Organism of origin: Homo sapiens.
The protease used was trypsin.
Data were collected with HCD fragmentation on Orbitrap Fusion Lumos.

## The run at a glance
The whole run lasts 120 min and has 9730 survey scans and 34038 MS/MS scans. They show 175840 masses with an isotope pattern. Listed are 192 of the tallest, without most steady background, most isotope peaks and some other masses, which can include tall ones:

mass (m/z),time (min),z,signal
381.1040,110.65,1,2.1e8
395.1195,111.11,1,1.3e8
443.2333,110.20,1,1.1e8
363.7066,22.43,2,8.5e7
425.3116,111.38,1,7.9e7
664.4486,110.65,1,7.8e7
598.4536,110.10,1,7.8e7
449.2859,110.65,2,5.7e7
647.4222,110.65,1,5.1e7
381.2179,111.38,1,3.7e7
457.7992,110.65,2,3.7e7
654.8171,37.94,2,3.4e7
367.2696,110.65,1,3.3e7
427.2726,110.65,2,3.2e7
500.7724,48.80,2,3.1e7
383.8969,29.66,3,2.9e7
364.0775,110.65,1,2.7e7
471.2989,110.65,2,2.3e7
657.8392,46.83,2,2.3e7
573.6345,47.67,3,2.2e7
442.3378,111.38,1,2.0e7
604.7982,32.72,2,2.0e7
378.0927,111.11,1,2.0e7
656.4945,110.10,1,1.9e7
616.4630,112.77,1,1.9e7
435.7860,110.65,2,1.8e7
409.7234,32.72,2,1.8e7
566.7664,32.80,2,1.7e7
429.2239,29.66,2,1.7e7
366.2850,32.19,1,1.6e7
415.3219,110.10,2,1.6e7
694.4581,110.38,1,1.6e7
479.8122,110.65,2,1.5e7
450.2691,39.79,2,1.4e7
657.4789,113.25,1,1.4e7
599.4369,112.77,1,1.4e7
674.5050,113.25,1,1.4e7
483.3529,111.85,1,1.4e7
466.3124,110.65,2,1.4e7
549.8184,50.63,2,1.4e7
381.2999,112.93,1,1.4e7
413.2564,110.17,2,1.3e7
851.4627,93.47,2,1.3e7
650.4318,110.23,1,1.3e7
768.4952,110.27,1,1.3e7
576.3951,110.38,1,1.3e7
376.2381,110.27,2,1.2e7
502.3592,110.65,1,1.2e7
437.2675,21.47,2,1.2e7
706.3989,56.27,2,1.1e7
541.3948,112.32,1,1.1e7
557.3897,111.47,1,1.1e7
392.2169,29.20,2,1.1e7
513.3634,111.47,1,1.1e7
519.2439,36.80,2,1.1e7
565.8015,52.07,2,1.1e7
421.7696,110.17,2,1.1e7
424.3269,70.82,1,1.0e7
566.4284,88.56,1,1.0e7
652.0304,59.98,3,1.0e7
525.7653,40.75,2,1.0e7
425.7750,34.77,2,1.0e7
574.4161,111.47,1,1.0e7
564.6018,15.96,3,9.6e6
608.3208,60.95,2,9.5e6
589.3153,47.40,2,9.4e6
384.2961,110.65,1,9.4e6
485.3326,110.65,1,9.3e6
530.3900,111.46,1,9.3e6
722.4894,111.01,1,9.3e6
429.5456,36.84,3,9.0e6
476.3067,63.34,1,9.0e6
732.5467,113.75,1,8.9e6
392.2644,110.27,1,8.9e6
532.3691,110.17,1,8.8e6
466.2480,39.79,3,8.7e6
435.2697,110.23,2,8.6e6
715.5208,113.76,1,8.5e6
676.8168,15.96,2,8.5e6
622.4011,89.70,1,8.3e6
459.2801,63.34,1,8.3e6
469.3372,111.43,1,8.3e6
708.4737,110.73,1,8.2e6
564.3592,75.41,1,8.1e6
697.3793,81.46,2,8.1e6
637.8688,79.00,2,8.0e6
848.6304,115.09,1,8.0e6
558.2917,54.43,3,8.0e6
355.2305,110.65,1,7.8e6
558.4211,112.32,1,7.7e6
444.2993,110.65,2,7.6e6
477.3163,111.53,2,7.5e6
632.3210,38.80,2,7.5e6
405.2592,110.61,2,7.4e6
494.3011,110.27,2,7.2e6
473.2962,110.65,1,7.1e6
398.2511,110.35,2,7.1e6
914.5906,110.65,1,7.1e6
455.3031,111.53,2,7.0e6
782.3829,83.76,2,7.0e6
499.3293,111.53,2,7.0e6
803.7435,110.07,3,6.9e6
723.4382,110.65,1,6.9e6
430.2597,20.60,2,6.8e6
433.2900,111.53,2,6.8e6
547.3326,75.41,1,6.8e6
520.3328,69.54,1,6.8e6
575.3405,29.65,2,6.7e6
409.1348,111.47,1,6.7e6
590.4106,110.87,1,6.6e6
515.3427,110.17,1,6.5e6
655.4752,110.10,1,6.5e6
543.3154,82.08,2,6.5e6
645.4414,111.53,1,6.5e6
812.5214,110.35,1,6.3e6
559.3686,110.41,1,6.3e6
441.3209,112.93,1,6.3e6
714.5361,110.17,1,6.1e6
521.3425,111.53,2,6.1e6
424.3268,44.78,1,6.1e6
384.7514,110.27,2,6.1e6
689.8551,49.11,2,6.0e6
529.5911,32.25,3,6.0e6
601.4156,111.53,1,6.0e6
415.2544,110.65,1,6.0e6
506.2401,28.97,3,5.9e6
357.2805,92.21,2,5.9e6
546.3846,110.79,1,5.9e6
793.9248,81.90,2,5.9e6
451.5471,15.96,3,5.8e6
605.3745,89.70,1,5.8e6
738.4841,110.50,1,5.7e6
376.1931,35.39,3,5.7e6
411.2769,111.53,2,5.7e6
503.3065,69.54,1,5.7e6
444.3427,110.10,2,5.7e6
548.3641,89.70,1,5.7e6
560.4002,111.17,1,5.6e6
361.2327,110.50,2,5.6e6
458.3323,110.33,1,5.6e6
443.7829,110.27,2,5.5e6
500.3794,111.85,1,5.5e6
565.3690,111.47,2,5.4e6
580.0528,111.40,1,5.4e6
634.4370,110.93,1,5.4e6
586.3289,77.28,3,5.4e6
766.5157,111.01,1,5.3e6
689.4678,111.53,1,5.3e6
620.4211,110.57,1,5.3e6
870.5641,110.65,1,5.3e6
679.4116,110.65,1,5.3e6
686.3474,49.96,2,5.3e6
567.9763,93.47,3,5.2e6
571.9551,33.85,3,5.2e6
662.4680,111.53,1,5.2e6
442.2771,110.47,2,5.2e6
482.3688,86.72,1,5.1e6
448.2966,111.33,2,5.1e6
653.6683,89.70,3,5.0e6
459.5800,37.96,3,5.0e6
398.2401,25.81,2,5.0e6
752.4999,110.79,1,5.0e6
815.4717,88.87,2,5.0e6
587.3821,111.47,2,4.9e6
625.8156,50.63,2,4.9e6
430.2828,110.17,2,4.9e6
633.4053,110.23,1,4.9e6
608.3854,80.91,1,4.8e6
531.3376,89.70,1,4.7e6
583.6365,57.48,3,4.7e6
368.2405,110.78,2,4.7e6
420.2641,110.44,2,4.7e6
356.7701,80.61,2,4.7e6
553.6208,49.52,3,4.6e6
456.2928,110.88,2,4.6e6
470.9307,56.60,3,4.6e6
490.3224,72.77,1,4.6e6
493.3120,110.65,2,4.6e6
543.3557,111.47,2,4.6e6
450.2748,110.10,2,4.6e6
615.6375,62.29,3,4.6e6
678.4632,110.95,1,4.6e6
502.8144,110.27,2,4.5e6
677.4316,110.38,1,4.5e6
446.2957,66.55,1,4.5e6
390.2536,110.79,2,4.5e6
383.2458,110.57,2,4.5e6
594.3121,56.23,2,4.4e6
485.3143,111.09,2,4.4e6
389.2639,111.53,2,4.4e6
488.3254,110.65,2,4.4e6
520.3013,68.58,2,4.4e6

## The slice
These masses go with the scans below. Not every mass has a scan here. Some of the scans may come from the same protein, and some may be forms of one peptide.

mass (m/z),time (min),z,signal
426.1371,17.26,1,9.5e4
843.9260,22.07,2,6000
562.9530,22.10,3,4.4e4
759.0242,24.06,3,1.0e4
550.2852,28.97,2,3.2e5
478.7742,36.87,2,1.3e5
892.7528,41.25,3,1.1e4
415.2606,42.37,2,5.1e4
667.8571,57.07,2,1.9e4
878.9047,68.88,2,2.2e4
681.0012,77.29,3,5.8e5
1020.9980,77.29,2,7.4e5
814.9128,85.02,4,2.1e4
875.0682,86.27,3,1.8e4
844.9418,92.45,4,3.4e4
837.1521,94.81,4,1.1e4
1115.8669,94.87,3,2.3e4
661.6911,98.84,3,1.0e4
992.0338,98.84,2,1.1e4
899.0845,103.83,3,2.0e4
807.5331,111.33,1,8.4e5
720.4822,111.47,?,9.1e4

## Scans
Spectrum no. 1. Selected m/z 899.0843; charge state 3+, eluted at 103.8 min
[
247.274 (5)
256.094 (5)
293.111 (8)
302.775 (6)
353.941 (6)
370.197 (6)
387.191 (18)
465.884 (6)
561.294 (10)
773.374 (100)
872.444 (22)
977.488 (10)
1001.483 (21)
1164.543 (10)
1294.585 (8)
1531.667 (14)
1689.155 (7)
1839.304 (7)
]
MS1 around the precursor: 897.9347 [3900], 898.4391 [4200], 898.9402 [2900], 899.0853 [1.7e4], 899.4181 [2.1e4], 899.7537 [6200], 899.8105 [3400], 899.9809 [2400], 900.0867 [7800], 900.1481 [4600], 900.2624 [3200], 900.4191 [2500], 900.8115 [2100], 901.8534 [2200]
Assignment: GLPSNNSLDFLDEEYEVPDLDGTR
Conf.: 60%
Alternative assignments: another sequence or form, probability 40%
Ion assignments:
| m/z | ion |
|---|---|
| 293.111 | int. EY |
| 387.191 | y7^2+ |
| 561.294 | y5 |
| 773.374 | y7 |
| 872.444 | y8 |
| 1001.483 | y9 |
| 1164.543 | y10 |
| 1531.667 | b14 |

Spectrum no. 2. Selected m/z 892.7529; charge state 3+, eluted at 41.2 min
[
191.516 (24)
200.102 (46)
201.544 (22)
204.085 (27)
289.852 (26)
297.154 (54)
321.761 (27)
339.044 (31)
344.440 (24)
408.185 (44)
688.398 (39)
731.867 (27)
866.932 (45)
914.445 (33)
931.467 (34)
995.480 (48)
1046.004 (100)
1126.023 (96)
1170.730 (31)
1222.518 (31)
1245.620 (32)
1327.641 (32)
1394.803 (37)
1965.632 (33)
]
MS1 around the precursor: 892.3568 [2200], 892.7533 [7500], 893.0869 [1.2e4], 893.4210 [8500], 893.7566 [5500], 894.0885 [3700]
Assignment: EPAQC[+57.0215]TEQATVDTNSLQN[+0.9840]GDKLQK
Conf.: 90%
Ion assignments:
| m/z | ion |
|---|---|
| 200.102 | int. AQ |
| 297.154 | int. PAQ |
| 408.185 | b4-H2O |
| 688.398 | y6 |
| 866.932 | y16^2+ |
| 914.445 | y8-NH3 |
| 931.467 | y8 |
| 995.480 | y18^2+ |
| 1046.004 | y19^2+ |
| 1126.023 | y20^2+ |
| 1245.620 | y11 |

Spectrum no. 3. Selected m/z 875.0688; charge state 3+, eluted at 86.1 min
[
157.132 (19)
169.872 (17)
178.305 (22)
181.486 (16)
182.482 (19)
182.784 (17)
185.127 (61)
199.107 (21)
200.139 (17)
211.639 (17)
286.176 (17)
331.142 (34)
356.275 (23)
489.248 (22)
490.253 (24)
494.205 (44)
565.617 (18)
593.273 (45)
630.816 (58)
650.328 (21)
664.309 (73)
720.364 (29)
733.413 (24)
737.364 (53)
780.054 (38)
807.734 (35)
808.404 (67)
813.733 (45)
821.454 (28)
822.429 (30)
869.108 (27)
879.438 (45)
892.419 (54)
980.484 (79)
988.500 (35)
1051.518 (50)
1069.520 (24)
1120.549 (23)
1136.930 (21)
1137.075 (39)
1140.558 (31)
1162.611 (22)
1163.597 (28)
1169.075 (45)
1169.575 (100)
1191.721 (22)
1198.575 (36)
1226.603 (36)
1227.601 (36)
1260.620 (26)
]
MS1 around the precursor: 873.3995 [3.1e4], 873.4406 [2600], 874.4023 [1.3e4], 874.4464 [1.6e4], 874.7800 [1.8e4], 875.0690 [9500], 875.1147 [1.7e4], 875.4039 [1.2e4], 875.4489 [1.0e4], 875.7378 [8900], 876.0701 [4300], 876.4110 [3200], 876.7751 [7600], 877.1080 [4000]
Assignment: [+57.0215]-LC[+57.0215]YVALDFEQEM[+15.9949]ATAASSSSLEK
Conf.: 90%
Ion assignments:
| m/z | ion |
|---|---|
| 331.142 | b2 |
| 494.205 | b3 |
| 593.273 | b4 |
| 650.328 | y6 |
| 664.309 | b5 |
| 737.364 | y7 |
| 808.404 | y8 |
| 879.438 | y9 |
| 892.419 | b7 |
| 980.484 | y10 |
| 1051.518 | y11 |

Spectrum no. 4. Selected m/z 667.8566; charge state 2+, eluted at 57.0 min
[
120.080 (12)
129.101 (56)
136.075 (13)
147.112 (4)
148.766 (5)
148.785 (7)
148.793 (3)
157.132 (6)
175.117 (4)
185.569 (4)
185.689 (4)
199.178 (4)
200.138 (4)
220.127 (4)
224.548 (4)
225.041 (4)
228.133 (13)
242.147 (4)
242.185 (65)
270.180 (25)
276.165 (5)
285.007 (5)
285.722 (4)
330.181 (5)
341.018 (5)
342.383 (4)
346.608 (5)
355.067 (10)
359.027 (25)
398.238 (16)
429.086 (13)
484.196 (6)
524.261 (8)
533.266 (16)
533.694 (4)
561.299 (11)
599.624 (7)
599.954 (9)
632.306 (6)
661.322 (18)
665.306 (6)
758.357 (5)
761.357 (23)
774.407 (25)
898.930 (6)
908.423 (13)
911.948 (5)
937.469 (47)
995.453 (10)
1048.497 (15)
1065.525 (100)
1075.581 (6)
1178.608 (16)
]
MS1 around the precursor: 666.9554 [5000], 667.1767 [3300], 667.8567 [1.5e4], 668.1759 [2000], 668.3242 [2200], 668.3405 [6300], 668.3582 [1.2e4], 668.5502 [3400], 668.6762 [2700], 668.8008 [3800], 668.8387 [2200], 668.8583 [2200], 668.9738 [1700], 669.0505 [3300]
Assignment: [+57.0215]-VLQYLQQETR
Conf.: 80%
Alternative assignments: another sequence or form, probability 20%
Ion assignments:
| m/z | ion |
|---|---|
| 129.101 | a1 |
| 136.075 | Imm-Y |
| 175.117 | y1 |
| 242.147 | int. LQ |
| 242.185 | a2 |
| 270.180 | b2 |
| 276.165 | y2 |
| 398.238 | b3 |
| 524.261 | y8-H2O^2+ |
| 533.266 | y4 |
| 561.299 | b4 |
| 661.322 | y5 |
| 774.407 | y6 |
| 937.469 | y7 |
| 1048.497 | y8-NH3 |
| 1065.525 | y8 |
| 1178.608 | y9 |

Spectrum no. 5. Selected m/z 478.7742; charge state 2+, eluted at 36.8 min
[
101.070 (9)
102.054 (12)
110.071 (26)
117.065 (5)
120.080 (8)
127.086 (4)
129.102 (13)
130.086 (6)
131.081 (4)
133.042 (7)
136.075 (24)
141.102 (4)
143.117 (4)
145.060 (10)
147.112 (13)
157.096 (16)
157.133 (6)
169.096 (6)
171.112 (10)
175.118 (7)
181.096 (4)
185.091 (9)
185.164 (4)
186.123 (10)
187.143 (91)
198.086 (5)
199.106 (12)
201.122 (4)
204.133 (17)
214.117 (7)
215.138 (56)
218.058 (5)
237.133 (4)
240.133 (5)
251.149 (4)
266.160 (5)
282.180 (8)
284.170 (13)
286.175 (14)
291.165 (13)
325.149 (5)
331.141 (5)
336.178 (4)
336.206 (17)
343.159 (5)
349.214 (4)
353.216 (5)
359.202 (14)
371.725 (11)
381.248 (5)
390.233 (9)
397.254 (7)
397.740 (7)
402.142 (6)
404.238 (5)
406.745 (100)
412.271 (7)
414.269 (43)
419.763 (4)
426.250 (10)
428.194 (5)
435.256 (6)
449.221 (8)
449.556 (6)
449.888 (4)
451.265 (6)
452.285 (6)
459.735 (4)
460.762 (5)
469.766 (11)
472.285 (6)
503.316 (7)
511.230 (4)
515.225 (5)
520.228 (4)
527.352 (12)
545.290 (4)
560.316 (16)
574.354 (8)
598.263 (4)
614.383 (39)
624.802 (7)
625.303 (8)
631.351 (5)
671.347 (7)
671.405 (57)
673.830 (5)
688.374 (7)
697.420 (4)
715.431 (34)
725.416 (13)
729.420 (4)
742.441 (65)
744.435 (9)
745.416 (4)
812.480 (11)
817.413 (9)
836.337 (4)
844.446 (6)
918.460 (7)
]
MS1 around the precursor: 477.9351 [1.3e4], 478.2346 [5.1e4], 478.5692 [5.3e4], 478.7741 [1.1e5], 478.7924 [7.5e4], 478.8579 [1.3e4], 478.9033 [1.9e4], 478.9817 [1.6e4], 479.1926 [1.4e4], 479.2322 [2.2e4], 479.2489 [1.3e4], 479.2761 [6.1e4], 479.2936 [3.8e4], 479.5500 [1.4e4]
Assignment: SGPTSLPLGK
Conf.: 99%
Ion assignments:
| m/z | ion |
|---|---|
| 117.065 | a2 |
| 129.102 | y1-H2O |
| 130.086 | y1-NH3 |
| 145.060 | b2 |
| 147.112 | y1 |
| 186.123 | y2-H2O |
| 204.133 | y2 |
| 214.117 | a3 |
| 325.149 | b4-H2O |
| 343.159 | b4 |
| 349.214 | y7-H2O^2+ |
| 381.248 | int. LPLG |
| 397.740 | y8-H2O^2+ |
| 406.745 | y8^2+ |
| 414.269 | y4 |
| 426.250 | y9-H2O^2+ |
| 435.256 | y9^2+ |
| 469.766 | p-H2O^2+ |
| 527.352 | y5 |
| 614.383 | y6 |
| 697.420 | y7-H2O |
| 715.431 | y7 |
| 812.480 | y8 |

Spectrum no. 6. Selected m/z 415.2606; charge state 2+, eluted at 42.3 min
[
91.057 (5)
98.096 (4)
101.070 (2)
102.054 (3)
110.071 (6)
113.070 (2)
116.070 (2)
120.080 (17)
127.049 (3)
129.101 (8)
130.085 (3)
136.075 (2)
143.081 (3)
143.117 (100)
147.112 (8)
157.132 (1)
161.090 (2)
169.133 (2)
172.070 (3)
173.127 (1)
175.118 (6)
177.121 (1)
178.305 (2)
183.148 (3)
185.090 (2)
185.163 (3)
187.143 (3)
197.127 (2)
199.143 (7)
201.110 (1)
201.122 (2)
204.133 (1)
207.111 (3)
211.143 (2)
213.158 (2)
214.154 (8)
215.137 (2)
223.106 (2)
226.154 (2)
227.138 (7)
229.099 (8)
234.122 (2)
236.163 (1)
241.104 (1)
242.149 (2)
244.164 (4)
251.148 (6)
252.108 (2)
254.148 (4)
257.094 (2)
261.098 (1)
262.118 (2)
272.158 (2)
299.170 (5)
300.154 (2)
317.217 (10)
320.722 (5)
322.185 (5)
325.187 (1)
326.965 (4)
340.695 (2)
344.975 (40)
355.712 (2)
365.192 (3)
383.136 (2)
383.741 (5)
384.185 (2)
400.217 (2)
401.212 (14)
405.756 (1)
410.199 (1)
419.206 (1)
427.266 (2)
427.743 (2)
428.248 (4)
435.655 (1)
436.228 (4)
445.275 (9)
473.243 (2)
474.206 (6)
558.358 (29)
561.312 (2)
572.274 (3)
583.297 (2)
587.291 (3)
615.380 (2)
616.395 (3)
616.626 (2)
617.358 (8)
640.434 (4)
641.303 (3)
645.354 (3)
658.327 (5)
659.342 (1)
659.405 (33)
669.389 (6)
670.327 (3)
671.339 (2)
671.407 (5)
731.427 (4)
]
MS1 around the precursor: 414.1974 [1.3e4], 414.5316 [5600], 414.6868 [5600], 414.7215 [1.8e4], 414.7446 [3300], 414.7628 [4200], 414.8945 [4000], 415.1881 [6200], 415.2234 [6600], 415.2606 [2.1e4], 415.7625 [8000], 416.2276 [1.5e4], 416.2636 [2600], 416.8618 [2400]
Assignment: GITQILGK
Conf.: 95%
Ion assignments:
| m/z | ion |
|---|---|
| 101.070 | Imm-Q |
| 129.101 | y1-H2O |
| 130.085 | y1-NH3 |
| 143.117 | a2 |
| 147.112 | y1 |
| 204.133 | y2 |
| 244.164 | a3 |
| 254.148 | b3-H2O |
| 272.158 | b3 |
| 317.217 | y3 |
| 400.217 | b4 |
| 558.358 | y5 |
| 659.405 | y6 |

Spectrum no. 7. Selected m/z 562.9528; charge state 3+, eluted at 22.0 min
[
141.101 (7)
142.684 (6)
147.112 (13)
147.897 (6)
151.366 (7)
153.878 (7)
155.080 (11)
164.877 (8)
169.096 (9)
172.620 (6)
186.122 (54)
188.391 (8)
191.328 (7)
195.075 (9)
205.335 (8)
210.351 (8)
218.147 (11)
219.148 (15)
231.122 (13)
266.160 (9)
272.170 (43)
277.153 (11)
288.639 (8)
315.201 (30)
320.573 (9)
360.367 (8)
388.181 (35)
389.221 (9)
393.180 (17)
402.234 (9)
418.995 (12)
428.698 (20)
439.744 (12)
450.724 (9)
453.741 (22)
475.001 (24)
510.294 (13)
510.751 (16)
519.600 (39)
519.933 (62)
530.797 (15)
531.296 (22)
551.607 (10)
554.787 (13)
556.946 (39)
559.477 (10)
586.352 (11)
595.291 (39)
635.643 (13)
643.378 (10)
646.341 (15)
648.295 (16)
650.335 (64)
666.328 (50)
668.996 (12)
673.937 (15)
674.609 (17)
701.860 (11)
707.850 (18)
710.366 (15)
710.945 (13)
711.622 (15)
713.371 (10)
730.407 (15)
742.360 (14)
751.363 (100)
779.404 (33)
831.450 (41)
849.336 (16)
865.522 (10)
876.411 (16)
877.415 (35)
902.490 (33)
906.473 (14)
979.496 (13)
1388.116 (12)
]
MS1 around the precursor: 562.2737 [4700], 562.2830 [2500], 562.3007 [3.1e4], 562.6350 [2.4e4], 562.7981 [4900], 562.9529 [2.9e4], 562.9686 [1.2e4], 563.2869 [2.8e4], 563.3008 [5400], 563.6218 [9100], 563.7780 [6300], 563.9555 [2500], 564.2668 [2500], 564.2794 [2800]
Assignment: GKSDPYHATSGALSPAK
Conf.: 99%
Ion assignments:
| m/z | ion |
|---|---|
| 147.112 | y1 |
| 169.096 | b2-NH3 |
| 186.122 | b2 |
| 218.147 | y2 |
| 315.201 | y3 |
| 388.181 | b4 |
| 393.180 | b7^2+ |
| 402.234 | y4 |
| 428.698 | b8^2+ |
| 556.946 | p-H2O^3+ |
| 586.352 | y6 |
| 643.378 | y7 |
| 648.295 | b6 |
| 650.335 | y13^2+ |
| 707.850 | y14^2+ |
| 713.371 | y8-NH3 |
| 730.407 | y8 |
| 742.360 | y15-H2O^2+ |
| 751.363 | y15^2+ |
| 831.450 | y9 |
| 902.490 | y10 |
Likely interfering peptide: KHQALQAEIAGHEPR/3 at m/z 562.30, with b2 266.160, y2 272.170, y5 595.291, y6 666.328, b8 906.473, y9 979.496

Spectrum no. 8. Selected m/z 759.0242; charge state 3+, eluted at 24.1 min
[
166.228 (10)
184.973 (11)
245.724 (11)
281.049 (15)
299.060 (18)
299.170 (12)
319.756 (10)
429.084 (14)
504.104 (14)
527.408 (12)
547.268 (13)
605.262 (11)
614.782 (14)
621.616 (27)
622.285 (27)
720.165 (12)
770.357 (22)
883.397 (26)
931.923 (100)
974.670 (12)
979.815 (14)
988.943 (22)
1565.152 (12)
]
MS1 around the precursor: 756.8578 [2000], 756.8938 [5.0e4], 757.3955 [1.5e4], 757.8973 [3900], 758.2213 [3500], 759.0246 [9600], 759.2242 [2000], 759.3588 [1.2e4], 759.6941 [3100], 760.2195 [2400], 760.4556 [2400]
Assignment: AVQNPPEGTAEDQKGGAAYTDR
Conf.: 60%
Alternative assignments: another sequence or form, probability 40%
Ion assignments:
| m/z | ion |
|---|---|
| 299.170 | b3 |
| 770.357 | y15^2+ |
| 883.397 | y17^2+ |
| 931.923 | y18^2+ |
| 988.943 | y19^2+ |

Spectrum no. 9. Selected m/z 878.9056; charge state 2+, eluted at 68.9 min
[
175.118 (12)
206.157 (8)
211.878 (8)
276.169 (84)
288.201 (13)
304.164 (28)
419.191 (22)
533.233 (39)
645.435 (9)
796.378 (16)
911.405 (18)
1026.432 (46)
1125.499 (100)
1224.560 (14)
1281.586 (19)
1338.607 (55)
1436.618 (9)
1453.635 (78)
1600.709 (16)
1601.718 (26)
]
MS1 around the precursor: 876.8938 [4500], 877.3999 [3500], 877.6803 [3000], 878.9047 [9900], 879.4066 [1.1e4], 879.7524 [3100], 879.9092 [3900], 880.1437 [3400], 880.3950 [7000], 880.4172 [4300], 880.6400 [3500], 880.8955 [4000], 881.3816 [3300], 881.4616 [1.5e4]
Assignment: [+57.0215]-VFDGGVVDDESYEIR
Conf.: 80%
Alternative assignments: another sequence or form, probability 20%
Ion assignments:
| m/z | ion |
|---|---|
| 175.118 | y1 |
| 276.169 | a2 |
| 288.201 | y2 |
| 304.164 | b2 |
| 419.191 | b3 |
| 533.233 | b5 |
| 796.378 | y6 |
| 911.405 | y7 |
| 1026.432 | y8 |
| 1125.499 | y9 |
| 1224.560 | y10 |
| 1281.586 | y11 |
| 1338.607 | y12 |
| 1436.618 | y13-NH3 |
| 1453.635 | y13 |
| 1600.709 | y14 |
| 1601.718 | y14 M+1 |

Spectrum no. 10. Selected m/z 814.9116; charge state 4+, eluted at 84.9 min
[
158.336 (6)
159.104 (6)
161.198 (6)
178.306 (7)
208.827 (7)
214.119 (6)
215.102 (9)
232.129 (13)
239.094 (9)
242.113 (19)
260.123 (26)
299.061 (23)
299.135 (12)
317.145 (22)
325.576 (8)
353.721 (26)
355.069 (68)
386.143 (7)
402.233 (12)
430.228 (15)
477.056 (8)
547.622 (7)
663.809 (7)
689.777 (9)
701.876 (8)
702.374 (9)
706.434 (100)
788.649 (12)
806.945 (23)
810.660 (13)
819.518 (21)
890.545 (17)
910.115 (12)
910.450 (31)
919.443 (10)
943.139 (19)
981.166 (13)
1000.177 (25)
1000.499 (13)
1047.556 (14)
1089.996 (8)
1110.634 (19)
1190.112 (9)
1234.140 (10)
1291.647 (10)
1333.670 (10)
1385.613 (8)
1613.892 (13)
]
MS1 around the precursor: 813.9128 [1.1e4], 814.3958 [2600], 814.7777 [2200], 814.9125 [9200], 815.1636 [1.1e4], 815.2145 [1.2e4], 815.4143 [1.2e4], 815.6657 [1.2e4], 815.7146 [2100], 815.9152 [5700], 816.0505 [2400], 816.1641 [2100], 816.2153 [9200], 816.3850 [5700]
Assignment: [+57.0215]-TTGIVM[+15.9949]DSGDGVTHTVPIYEGYALPHAILR
Conf.: 40%
Alternative assignments: another sequence or form, probability 60%
Ion assignments:
| m/z | ion |
|---|---|
| 232.129 | a2 |
| 242.113 | b2-H2O |
| 260.123 | b2 |
| 299.135 | b3-H2O |
| 317.145 | b3 |
| 353.721 | y6^2+ |
| 402.233 | a4 |
| 430.228 | b4 |
| 701.876 | y12^2+ |
| 702.374 | y12^2+ M+1 |
| 706.434 | y6 |
| 806.945 | y14^2+ |
| 810.660 | p-NH3^4+ |
| 819.518 | y7 |
| 910.115 | y25^3+ |
| 910.450 | y25^3+ M+1 |
| 943.139 | y26^3+ |
| 1110.634 | y10 |

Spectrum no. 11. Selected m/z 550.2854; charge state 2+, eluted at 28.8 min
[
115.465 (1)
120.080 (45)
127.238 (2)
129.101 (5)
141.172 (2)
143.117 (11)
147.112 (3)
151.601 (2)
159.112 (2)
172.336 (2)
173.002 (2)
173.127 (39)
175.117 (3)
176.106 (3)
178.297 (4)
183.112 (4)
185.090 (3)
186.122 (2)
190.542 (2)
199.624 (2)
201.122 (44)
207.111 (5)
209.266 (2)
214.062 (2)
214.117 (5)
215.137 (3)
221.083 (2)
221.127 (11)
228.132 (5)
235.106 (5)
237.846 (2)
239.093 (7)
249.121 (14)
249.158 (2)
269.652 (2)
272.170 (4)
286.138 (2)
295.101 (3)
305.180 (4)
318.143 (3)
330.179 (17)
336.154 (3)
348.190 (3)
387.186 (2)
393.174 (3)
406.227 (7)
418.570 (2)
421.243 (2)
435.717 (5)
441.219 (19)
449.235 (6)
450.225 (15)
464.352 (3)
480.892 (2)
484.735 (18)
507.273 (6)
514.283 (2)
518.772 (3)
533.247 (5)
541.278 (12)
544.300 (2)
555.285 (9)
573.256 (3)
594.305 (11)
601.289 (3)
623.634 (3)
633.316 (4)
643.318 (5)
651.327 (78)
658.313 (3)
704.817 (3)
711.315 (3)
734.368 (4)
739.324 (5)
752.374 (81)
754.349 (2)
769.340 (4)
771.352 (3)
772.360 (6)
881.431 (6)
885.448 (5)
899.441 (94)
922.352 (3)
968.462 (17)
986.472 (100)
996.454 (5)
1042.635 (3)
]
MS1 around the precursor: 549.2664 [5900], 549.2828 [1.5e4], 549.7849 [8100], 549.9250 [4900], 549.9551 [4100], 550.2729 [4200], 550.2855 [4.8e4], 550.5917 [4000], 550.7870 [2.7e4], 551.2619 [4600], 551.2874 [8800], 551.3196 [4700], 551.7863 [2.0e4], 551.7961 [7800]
Assignment: ISFTGSTTTGK
Conf.: 99%
Ion assignments:
| m/z | ion |
|---|---|
| 120.080 | Imm-F |
| 129.101 | y1-H2O |
| 147.112 | y1 |
| 173.127 | a2 |
| 183.112 | b2-H2O |
| 186.122 | y2-H2O |
| 201.122 | b2 |
| 207.111 | int. SF-CO |
| 221.127 | int. FT-CO |
| 235.106 | int. SF |
| 249.121 | int. FT |
| 305.180 | y3 |
| 318.143 | int. SFT-H2O |
| 330.179 | b3-H2O |
| 336.154 | int. SFT |
| 348.190 | b3 |
| 393.174 | int. SFTG |
| 406.227 | y4 |
| 421.243 | a4 |
| 441.219 | y9-H2O^2+ |
| 449.235 | b4 |
| 450.225 | y9^2+ |
| 484.735 | y10-H2O^2+ |
| 507.273 | y5 |
| 541.278 | p-H2O^2+ |
| 594.305 | y6 |
| 633.316 | y7-H2O |
| 651.327 | y7 |
| 734.368 | y8-H2O |
| 752.374 | y8 |
| 881.431 | y9-H2O |
| 899.441 | y9 |
| 968.462 | y10-H2O |
| 986.472 | y10 |

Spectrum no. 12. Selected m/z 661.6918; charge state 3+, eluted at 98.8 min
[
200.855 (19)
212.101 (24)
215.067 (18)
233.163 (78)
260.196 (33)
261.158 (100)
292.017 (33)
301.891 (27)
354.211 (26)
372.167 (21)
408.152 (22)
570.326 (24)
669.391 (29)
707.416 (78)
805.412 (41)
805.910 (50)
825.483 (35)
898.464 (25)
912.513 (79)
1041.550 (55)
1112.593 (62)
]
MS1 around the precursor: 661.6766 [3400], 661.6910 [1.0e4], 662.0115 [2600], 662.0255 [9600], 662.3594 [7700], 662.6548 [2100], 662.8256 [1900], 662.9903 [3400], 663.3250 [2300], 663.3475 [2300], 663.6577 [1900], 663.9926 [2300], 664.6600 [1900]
Assignment: FLIPNASQAESK[+27.9949]VFYLK
Conf.: 90%
Ion assignments:
| m/z | ion |
|---|---|
| 212.101 | int. PN |
| 233.163 | a2 |
| 260.196 | y2 |
| 261.158 | b2 |
| 570.326 | y4 |
| 669.391 | y5 |
| 805.412 | y14^2+ |
| 805.910 | y14^2+ M+1 |
| 825.483 | y6 |
| 912.513 | y7 |
| 1041.550 | y8 |
| 1112.593 | y9 |

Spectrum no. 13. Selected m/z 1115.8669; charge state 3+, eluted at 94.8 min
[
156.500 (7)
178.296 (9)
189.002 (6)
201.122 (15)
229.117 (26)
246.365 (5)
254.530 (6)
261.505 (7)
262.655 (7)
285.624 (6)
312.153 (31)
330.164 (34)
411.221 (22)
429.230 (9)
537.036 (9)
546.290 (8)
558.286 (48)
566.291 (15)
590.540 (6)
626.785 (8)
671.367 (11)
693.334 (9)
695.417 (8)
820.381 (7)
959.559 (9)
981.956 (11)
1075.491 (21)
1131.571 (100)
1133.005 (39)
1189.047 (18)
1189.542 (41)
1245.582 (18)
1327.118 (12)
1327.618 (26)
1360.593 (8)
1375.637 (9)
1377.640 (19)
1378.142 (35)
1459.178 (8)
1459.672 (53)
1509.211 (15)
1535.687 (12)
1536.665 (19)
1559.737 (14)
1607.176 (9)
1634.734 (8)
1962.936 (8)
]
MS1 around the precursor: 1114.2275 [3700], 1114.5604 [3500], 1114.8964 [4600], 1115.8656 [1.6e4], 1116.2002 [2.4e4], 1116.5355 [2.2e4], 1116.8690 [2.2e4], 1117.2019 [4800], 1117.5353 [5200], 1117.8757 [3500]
Assignment: VETVYTYLLDGESQLVC[+57.0215]EDPPHELPQEGK
Conf.: 99%
Ion assignments:
| m/z | ion |
|---|---|
| 201.122 | a2 |
| 229.117 | b2 |
| 312.153 | b3-H2O |
| 330.164 | b3 |
| 411.221 | b4-H2O |
| 429.230 | b4 |
| 558.286 | y5 |
| 566.291 | y10^2+ |
| 671.367 | y6 |
| 693.334 | b6 |
| 981.956 | y17^2+ |
| 1131.571 | y10 |
| 1189.047 | y21^2+ |
| 1189.542 | y21^2+ M+1 |
| 1245.582 | y22^2+ |
| 1327.118 | y23^2+ |
| 1327.618 | y23^2+ M+1 |
| 1375.637 | y12 |
| 1377.640 | y24^2+ |
| 1378.142 | y24^2+ M+1 |
| 1459.178 | y25^2+ |
| 1535.687 | y13 |
| 1634.734 | y14 |

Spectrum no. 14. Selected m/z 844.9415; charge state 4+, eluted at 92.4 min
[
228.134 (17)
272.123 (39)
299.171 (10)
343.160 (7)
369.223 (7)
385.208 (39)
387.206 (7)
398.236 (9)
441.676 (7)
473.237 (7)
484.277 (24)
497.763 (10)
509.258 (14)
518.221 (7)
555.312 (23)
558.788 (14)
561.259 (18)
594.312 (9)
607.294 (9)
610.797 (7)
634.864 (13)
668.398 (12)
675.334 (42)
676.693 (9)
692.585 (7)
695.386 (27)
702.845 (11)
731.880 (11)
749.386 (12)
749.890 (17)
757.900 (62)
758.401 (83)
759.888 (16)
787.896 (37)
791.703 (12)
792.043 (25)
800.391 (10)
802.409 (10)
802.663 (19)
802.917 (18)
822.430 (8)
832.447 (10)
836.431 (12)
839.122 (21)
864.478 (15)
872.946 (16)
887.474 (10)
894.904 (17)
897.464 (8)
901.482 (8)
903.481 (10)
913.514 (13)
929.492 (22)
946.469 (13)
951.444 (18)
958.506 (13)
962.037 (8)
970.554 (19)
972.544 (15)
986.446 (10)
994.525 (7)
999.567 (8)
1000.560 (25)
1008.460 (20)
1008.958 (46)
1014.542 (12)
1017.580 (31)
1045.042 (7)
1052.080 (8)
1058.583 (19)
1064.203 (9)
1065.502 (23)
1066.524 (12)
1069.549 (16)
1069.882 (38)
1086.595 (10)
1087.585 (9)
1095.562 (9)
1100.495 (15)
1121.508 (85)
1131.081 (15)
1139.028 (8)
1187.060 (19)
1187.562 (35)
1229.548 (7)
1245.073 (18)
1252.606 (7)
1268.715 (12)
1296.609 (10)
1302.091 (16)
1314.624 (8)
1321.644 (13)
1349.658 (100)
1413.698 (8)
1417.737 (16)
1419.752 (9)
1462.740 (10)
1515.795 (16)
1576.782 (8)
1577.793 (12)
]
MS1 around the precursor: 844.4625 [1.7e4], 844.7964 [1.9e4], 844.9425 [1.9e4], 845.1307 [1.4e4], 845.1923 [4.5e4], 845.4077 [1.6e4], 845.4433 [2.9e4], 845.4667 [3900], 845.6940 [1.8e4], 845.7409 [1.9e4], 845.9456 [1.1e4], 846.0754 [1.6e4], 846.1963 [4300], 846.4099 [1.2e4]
Assignment: [+57.0215]-IPADQGIAGHVATTGQILNIPDAYAHPLFYR
Conf.: 15%
Alternative assignments: IPADQGIAGH[+57.0215]VATTGQILNIPDAYAHPLFYR, probability 15%; another sequence or form, probability 70%
Localization is not certain.
Ion assignments for the first candidate:
| m/z | ion |
|---|---|
| 299.171 | int. QGI |
| 509.258 | b10^2+ |
| 518.221 | int. PDAYA |
| 558.788 | b11^2+ |
| 594.312 | b12^2+ |
| 675.334 | y11^2+ |
| 695.386 | y5 |
| 731.880 | y12^2+ |
| 787.896 | b16^2+ |
| 802.409 | y30^4+ |
| 802.663 | y30^4+ M+1 |
| 802.917 | y30^4+ M+2 |
| 832.447 | y6 |
| 836.431 | y14-H2O^2+ |
| 903.481 | y7 |
| 994.525 | y17^2+ |
| 1014.542 | b20^2+ |
| 1045.042 | y18^2+ |
| 1069.549 | y30^3+ |
| 1069.882 | y30^3+ M+1 |
| 1095.562 | y19^2+ |
| 1131.081 | y20^2+ |
| 1252.606 | y10 |
| 1349.658 | y11 |
| 1462.740 | y12 |
| 1576.782 | y13 |
| 1577.793 | y13 M+1 |

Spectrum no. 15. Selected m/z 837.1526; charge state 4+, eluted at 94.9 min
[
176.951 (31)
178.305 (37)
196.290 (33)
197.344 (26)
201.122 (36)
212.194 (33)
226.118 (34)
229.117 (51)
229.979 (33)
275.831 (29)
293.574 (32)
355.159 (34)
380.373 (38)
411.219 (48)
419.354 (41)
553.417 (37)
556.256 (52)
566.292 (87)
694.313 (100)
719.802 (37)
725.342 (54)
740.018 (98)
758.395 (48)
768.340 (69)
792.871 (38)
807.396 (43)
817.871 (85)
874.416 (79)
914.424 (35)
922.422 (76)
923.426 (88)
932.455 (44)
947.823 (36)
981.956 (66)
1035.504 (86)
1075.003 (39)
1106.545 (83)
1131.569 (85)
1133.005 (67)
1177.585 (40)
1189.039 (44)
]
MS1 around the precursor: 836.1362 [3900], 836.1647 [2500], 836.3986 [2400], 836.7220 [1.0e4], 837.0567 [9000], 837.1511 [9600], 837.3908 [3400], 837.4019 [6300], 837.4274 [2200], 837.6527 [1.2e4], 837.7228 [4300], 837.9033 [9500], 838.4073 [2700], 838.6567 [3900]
Same neutral mass as scan 13, in a different charge state and at about the same time. The peaks in common include scan 13's b2, y10, y10^2+, y17^2+ and y21^2+.
Assignment: VETVYTYLLDGESQLVC[+57.0215]EDPPHELPQEGK
Conf.: 90%
Ion assignments:
| m/z | ion |
|---|---|
| 201.122 | a2 |
| 229.117 | b2 |
| 355.159 | int. PQE |
| 411.219 | b4-H2O |
| 566.292 | y10^2+ |
| 768.340 | y13^2+ |
| 817.871 | y14^2+ |
| 874.416 | y15^2+ |
| 981.956 | y17^2+ |
| 1075.003 | y19^2+ |
| 1131.569 | y10 |
| 1189.039 | y21^2+ |

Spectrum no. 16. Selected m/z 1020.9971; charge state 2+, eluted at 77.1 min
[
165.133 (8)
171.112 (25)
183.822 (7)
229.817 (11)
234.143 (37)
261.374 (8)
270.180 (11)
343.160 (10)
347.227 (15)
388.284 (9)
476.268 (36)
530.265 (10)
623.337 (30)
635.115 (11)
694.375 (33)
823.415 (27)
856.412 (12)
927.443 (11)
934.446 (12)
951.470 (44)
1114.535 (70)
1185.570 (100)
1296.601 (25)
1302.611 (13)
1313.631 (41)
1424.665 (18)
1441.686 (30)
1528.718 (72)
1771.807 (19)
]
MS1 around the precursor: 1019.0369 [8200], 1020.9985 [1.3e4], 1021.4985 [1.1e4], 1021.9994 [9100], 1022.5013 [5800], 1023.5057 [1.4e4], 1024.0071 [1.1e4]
Assignment: GIVDQSQQAYQEAFEISK
Conf.: 99%
Ion assignments:
| m/z | ion |
|---|---|
| 171.112 | b2 |
| 234.143 | y2 |
| 270.180 | b3 |
| 343.160 | int. VDQ |
| 347.227 | y3 |
| 476.268 | y4 |
| 623.337 | y5 |
| 694.375 | y6 |
| 823.415 | y7 |
| 856.412 | b8 |
| 927.443 | b9 |
| 934.446 | y8-NH3 |
| 951.470 | y8 |
| 1114.535 | y9 |
| 1185.570 | y10 |
| 1296.601 | y11-NH3 |
| 1313.631 | y11 |
| 1424.665 | y12-NH3 |
| 1441.686 | y12 |
| 1528.718 | y13 |
| 1771.807 | y15 |

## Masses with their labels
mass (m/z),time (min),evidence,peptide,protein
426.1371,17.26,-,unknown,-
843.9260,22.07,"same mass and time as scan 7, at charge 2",GKSDPYHATSGALSPAK,GJA1
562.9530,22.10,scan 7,GKSDPYHATSGALSPAK,GJA1
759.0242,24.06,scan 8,AVQNPPEGTAEDQKGGAAYTDR (uncertain),"PDE2A, if the peptide is right"
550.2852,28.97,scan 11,ISFTGSTTTGK,ALDH5A1
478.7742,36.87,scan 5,SGPTSLPLGK,BCAS1
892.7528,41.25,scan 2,EPAQC[+57.0215]TEQATVDTNSLQN[+0.9840]GDKLQK,BCAS1
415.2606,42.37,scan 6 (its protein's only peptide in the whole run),GITQILGK,C18orf63 (rests on one peptide)
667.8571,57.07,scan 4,[+57.0215]-VLQYLQQETR (uncertain),"PDE2A, if the peptide is right"
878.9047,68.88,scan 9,[+57.0215]-VFDGGVVDDESYEIR (uncertain),"PDE2A, if the peptide is right"
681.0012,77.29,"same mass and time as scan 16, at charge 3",GIVDQSQQAYQEAFEISK,YWHAZ
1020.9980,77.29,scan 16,GIVDQSQQAYQEAFEISK,YWHAZ
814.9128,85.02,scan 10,[+57.0215]-TTGIVM[+15.9949]DSGDGVTHTVPIYEGYALPHAILR (only a guess),"ACTG1 (or a close relative), if the peptide is right"
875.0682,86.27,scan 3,[+57.0215]-LC[+57.0215]YVALDFEQEM[+15.9949]ATAASSSSLEK,ACTG1 (or a close relative)
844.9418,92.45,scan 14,[+57.0215]-IPADQGIAGHVATTGQILNIPDAYAHPLFYR (only a guess),"PDE2A, if the peptide is right"
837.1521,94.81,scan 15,VETVYTYLLDGESQLVC[+57.0215]EDPPHELPQEGK,PDE2A
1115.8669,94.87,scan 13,VETVYTYLLDGESQLVC[+57.0215]EDPPHELPQEGK,PDE2A
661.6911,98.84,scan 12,FLIPNASQAESK[+27.9949]VFYLK,YWHAZ
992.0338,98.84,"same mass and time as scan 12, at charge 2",FLIPNASQAESK[+27.9949]VFYLK,YWHAZ
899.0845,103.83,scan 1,GLPSNNSLDFLDEEYEVPDLDGTR (uncertain),"PDE2A, if the peptide is right"
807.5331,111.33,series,"likely an ethoxylated polymer, in a series 44.026 Da apart in neutral mass",-
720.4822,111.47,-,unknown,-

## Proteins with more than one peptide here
- Scans 2 and 5: 2 peptides of Breast carcinoma-amplified sequence 1 (BCAS1, O75363). These scans cover residues 366-375 and 521-544 of its 584 residues.
- Scans 12 and 16: 2 peptides of 14-3-3 protein zeta/delta (YWHAZ, P63104). These scans cover residues 104-120 and 140-157 of its 245 residues.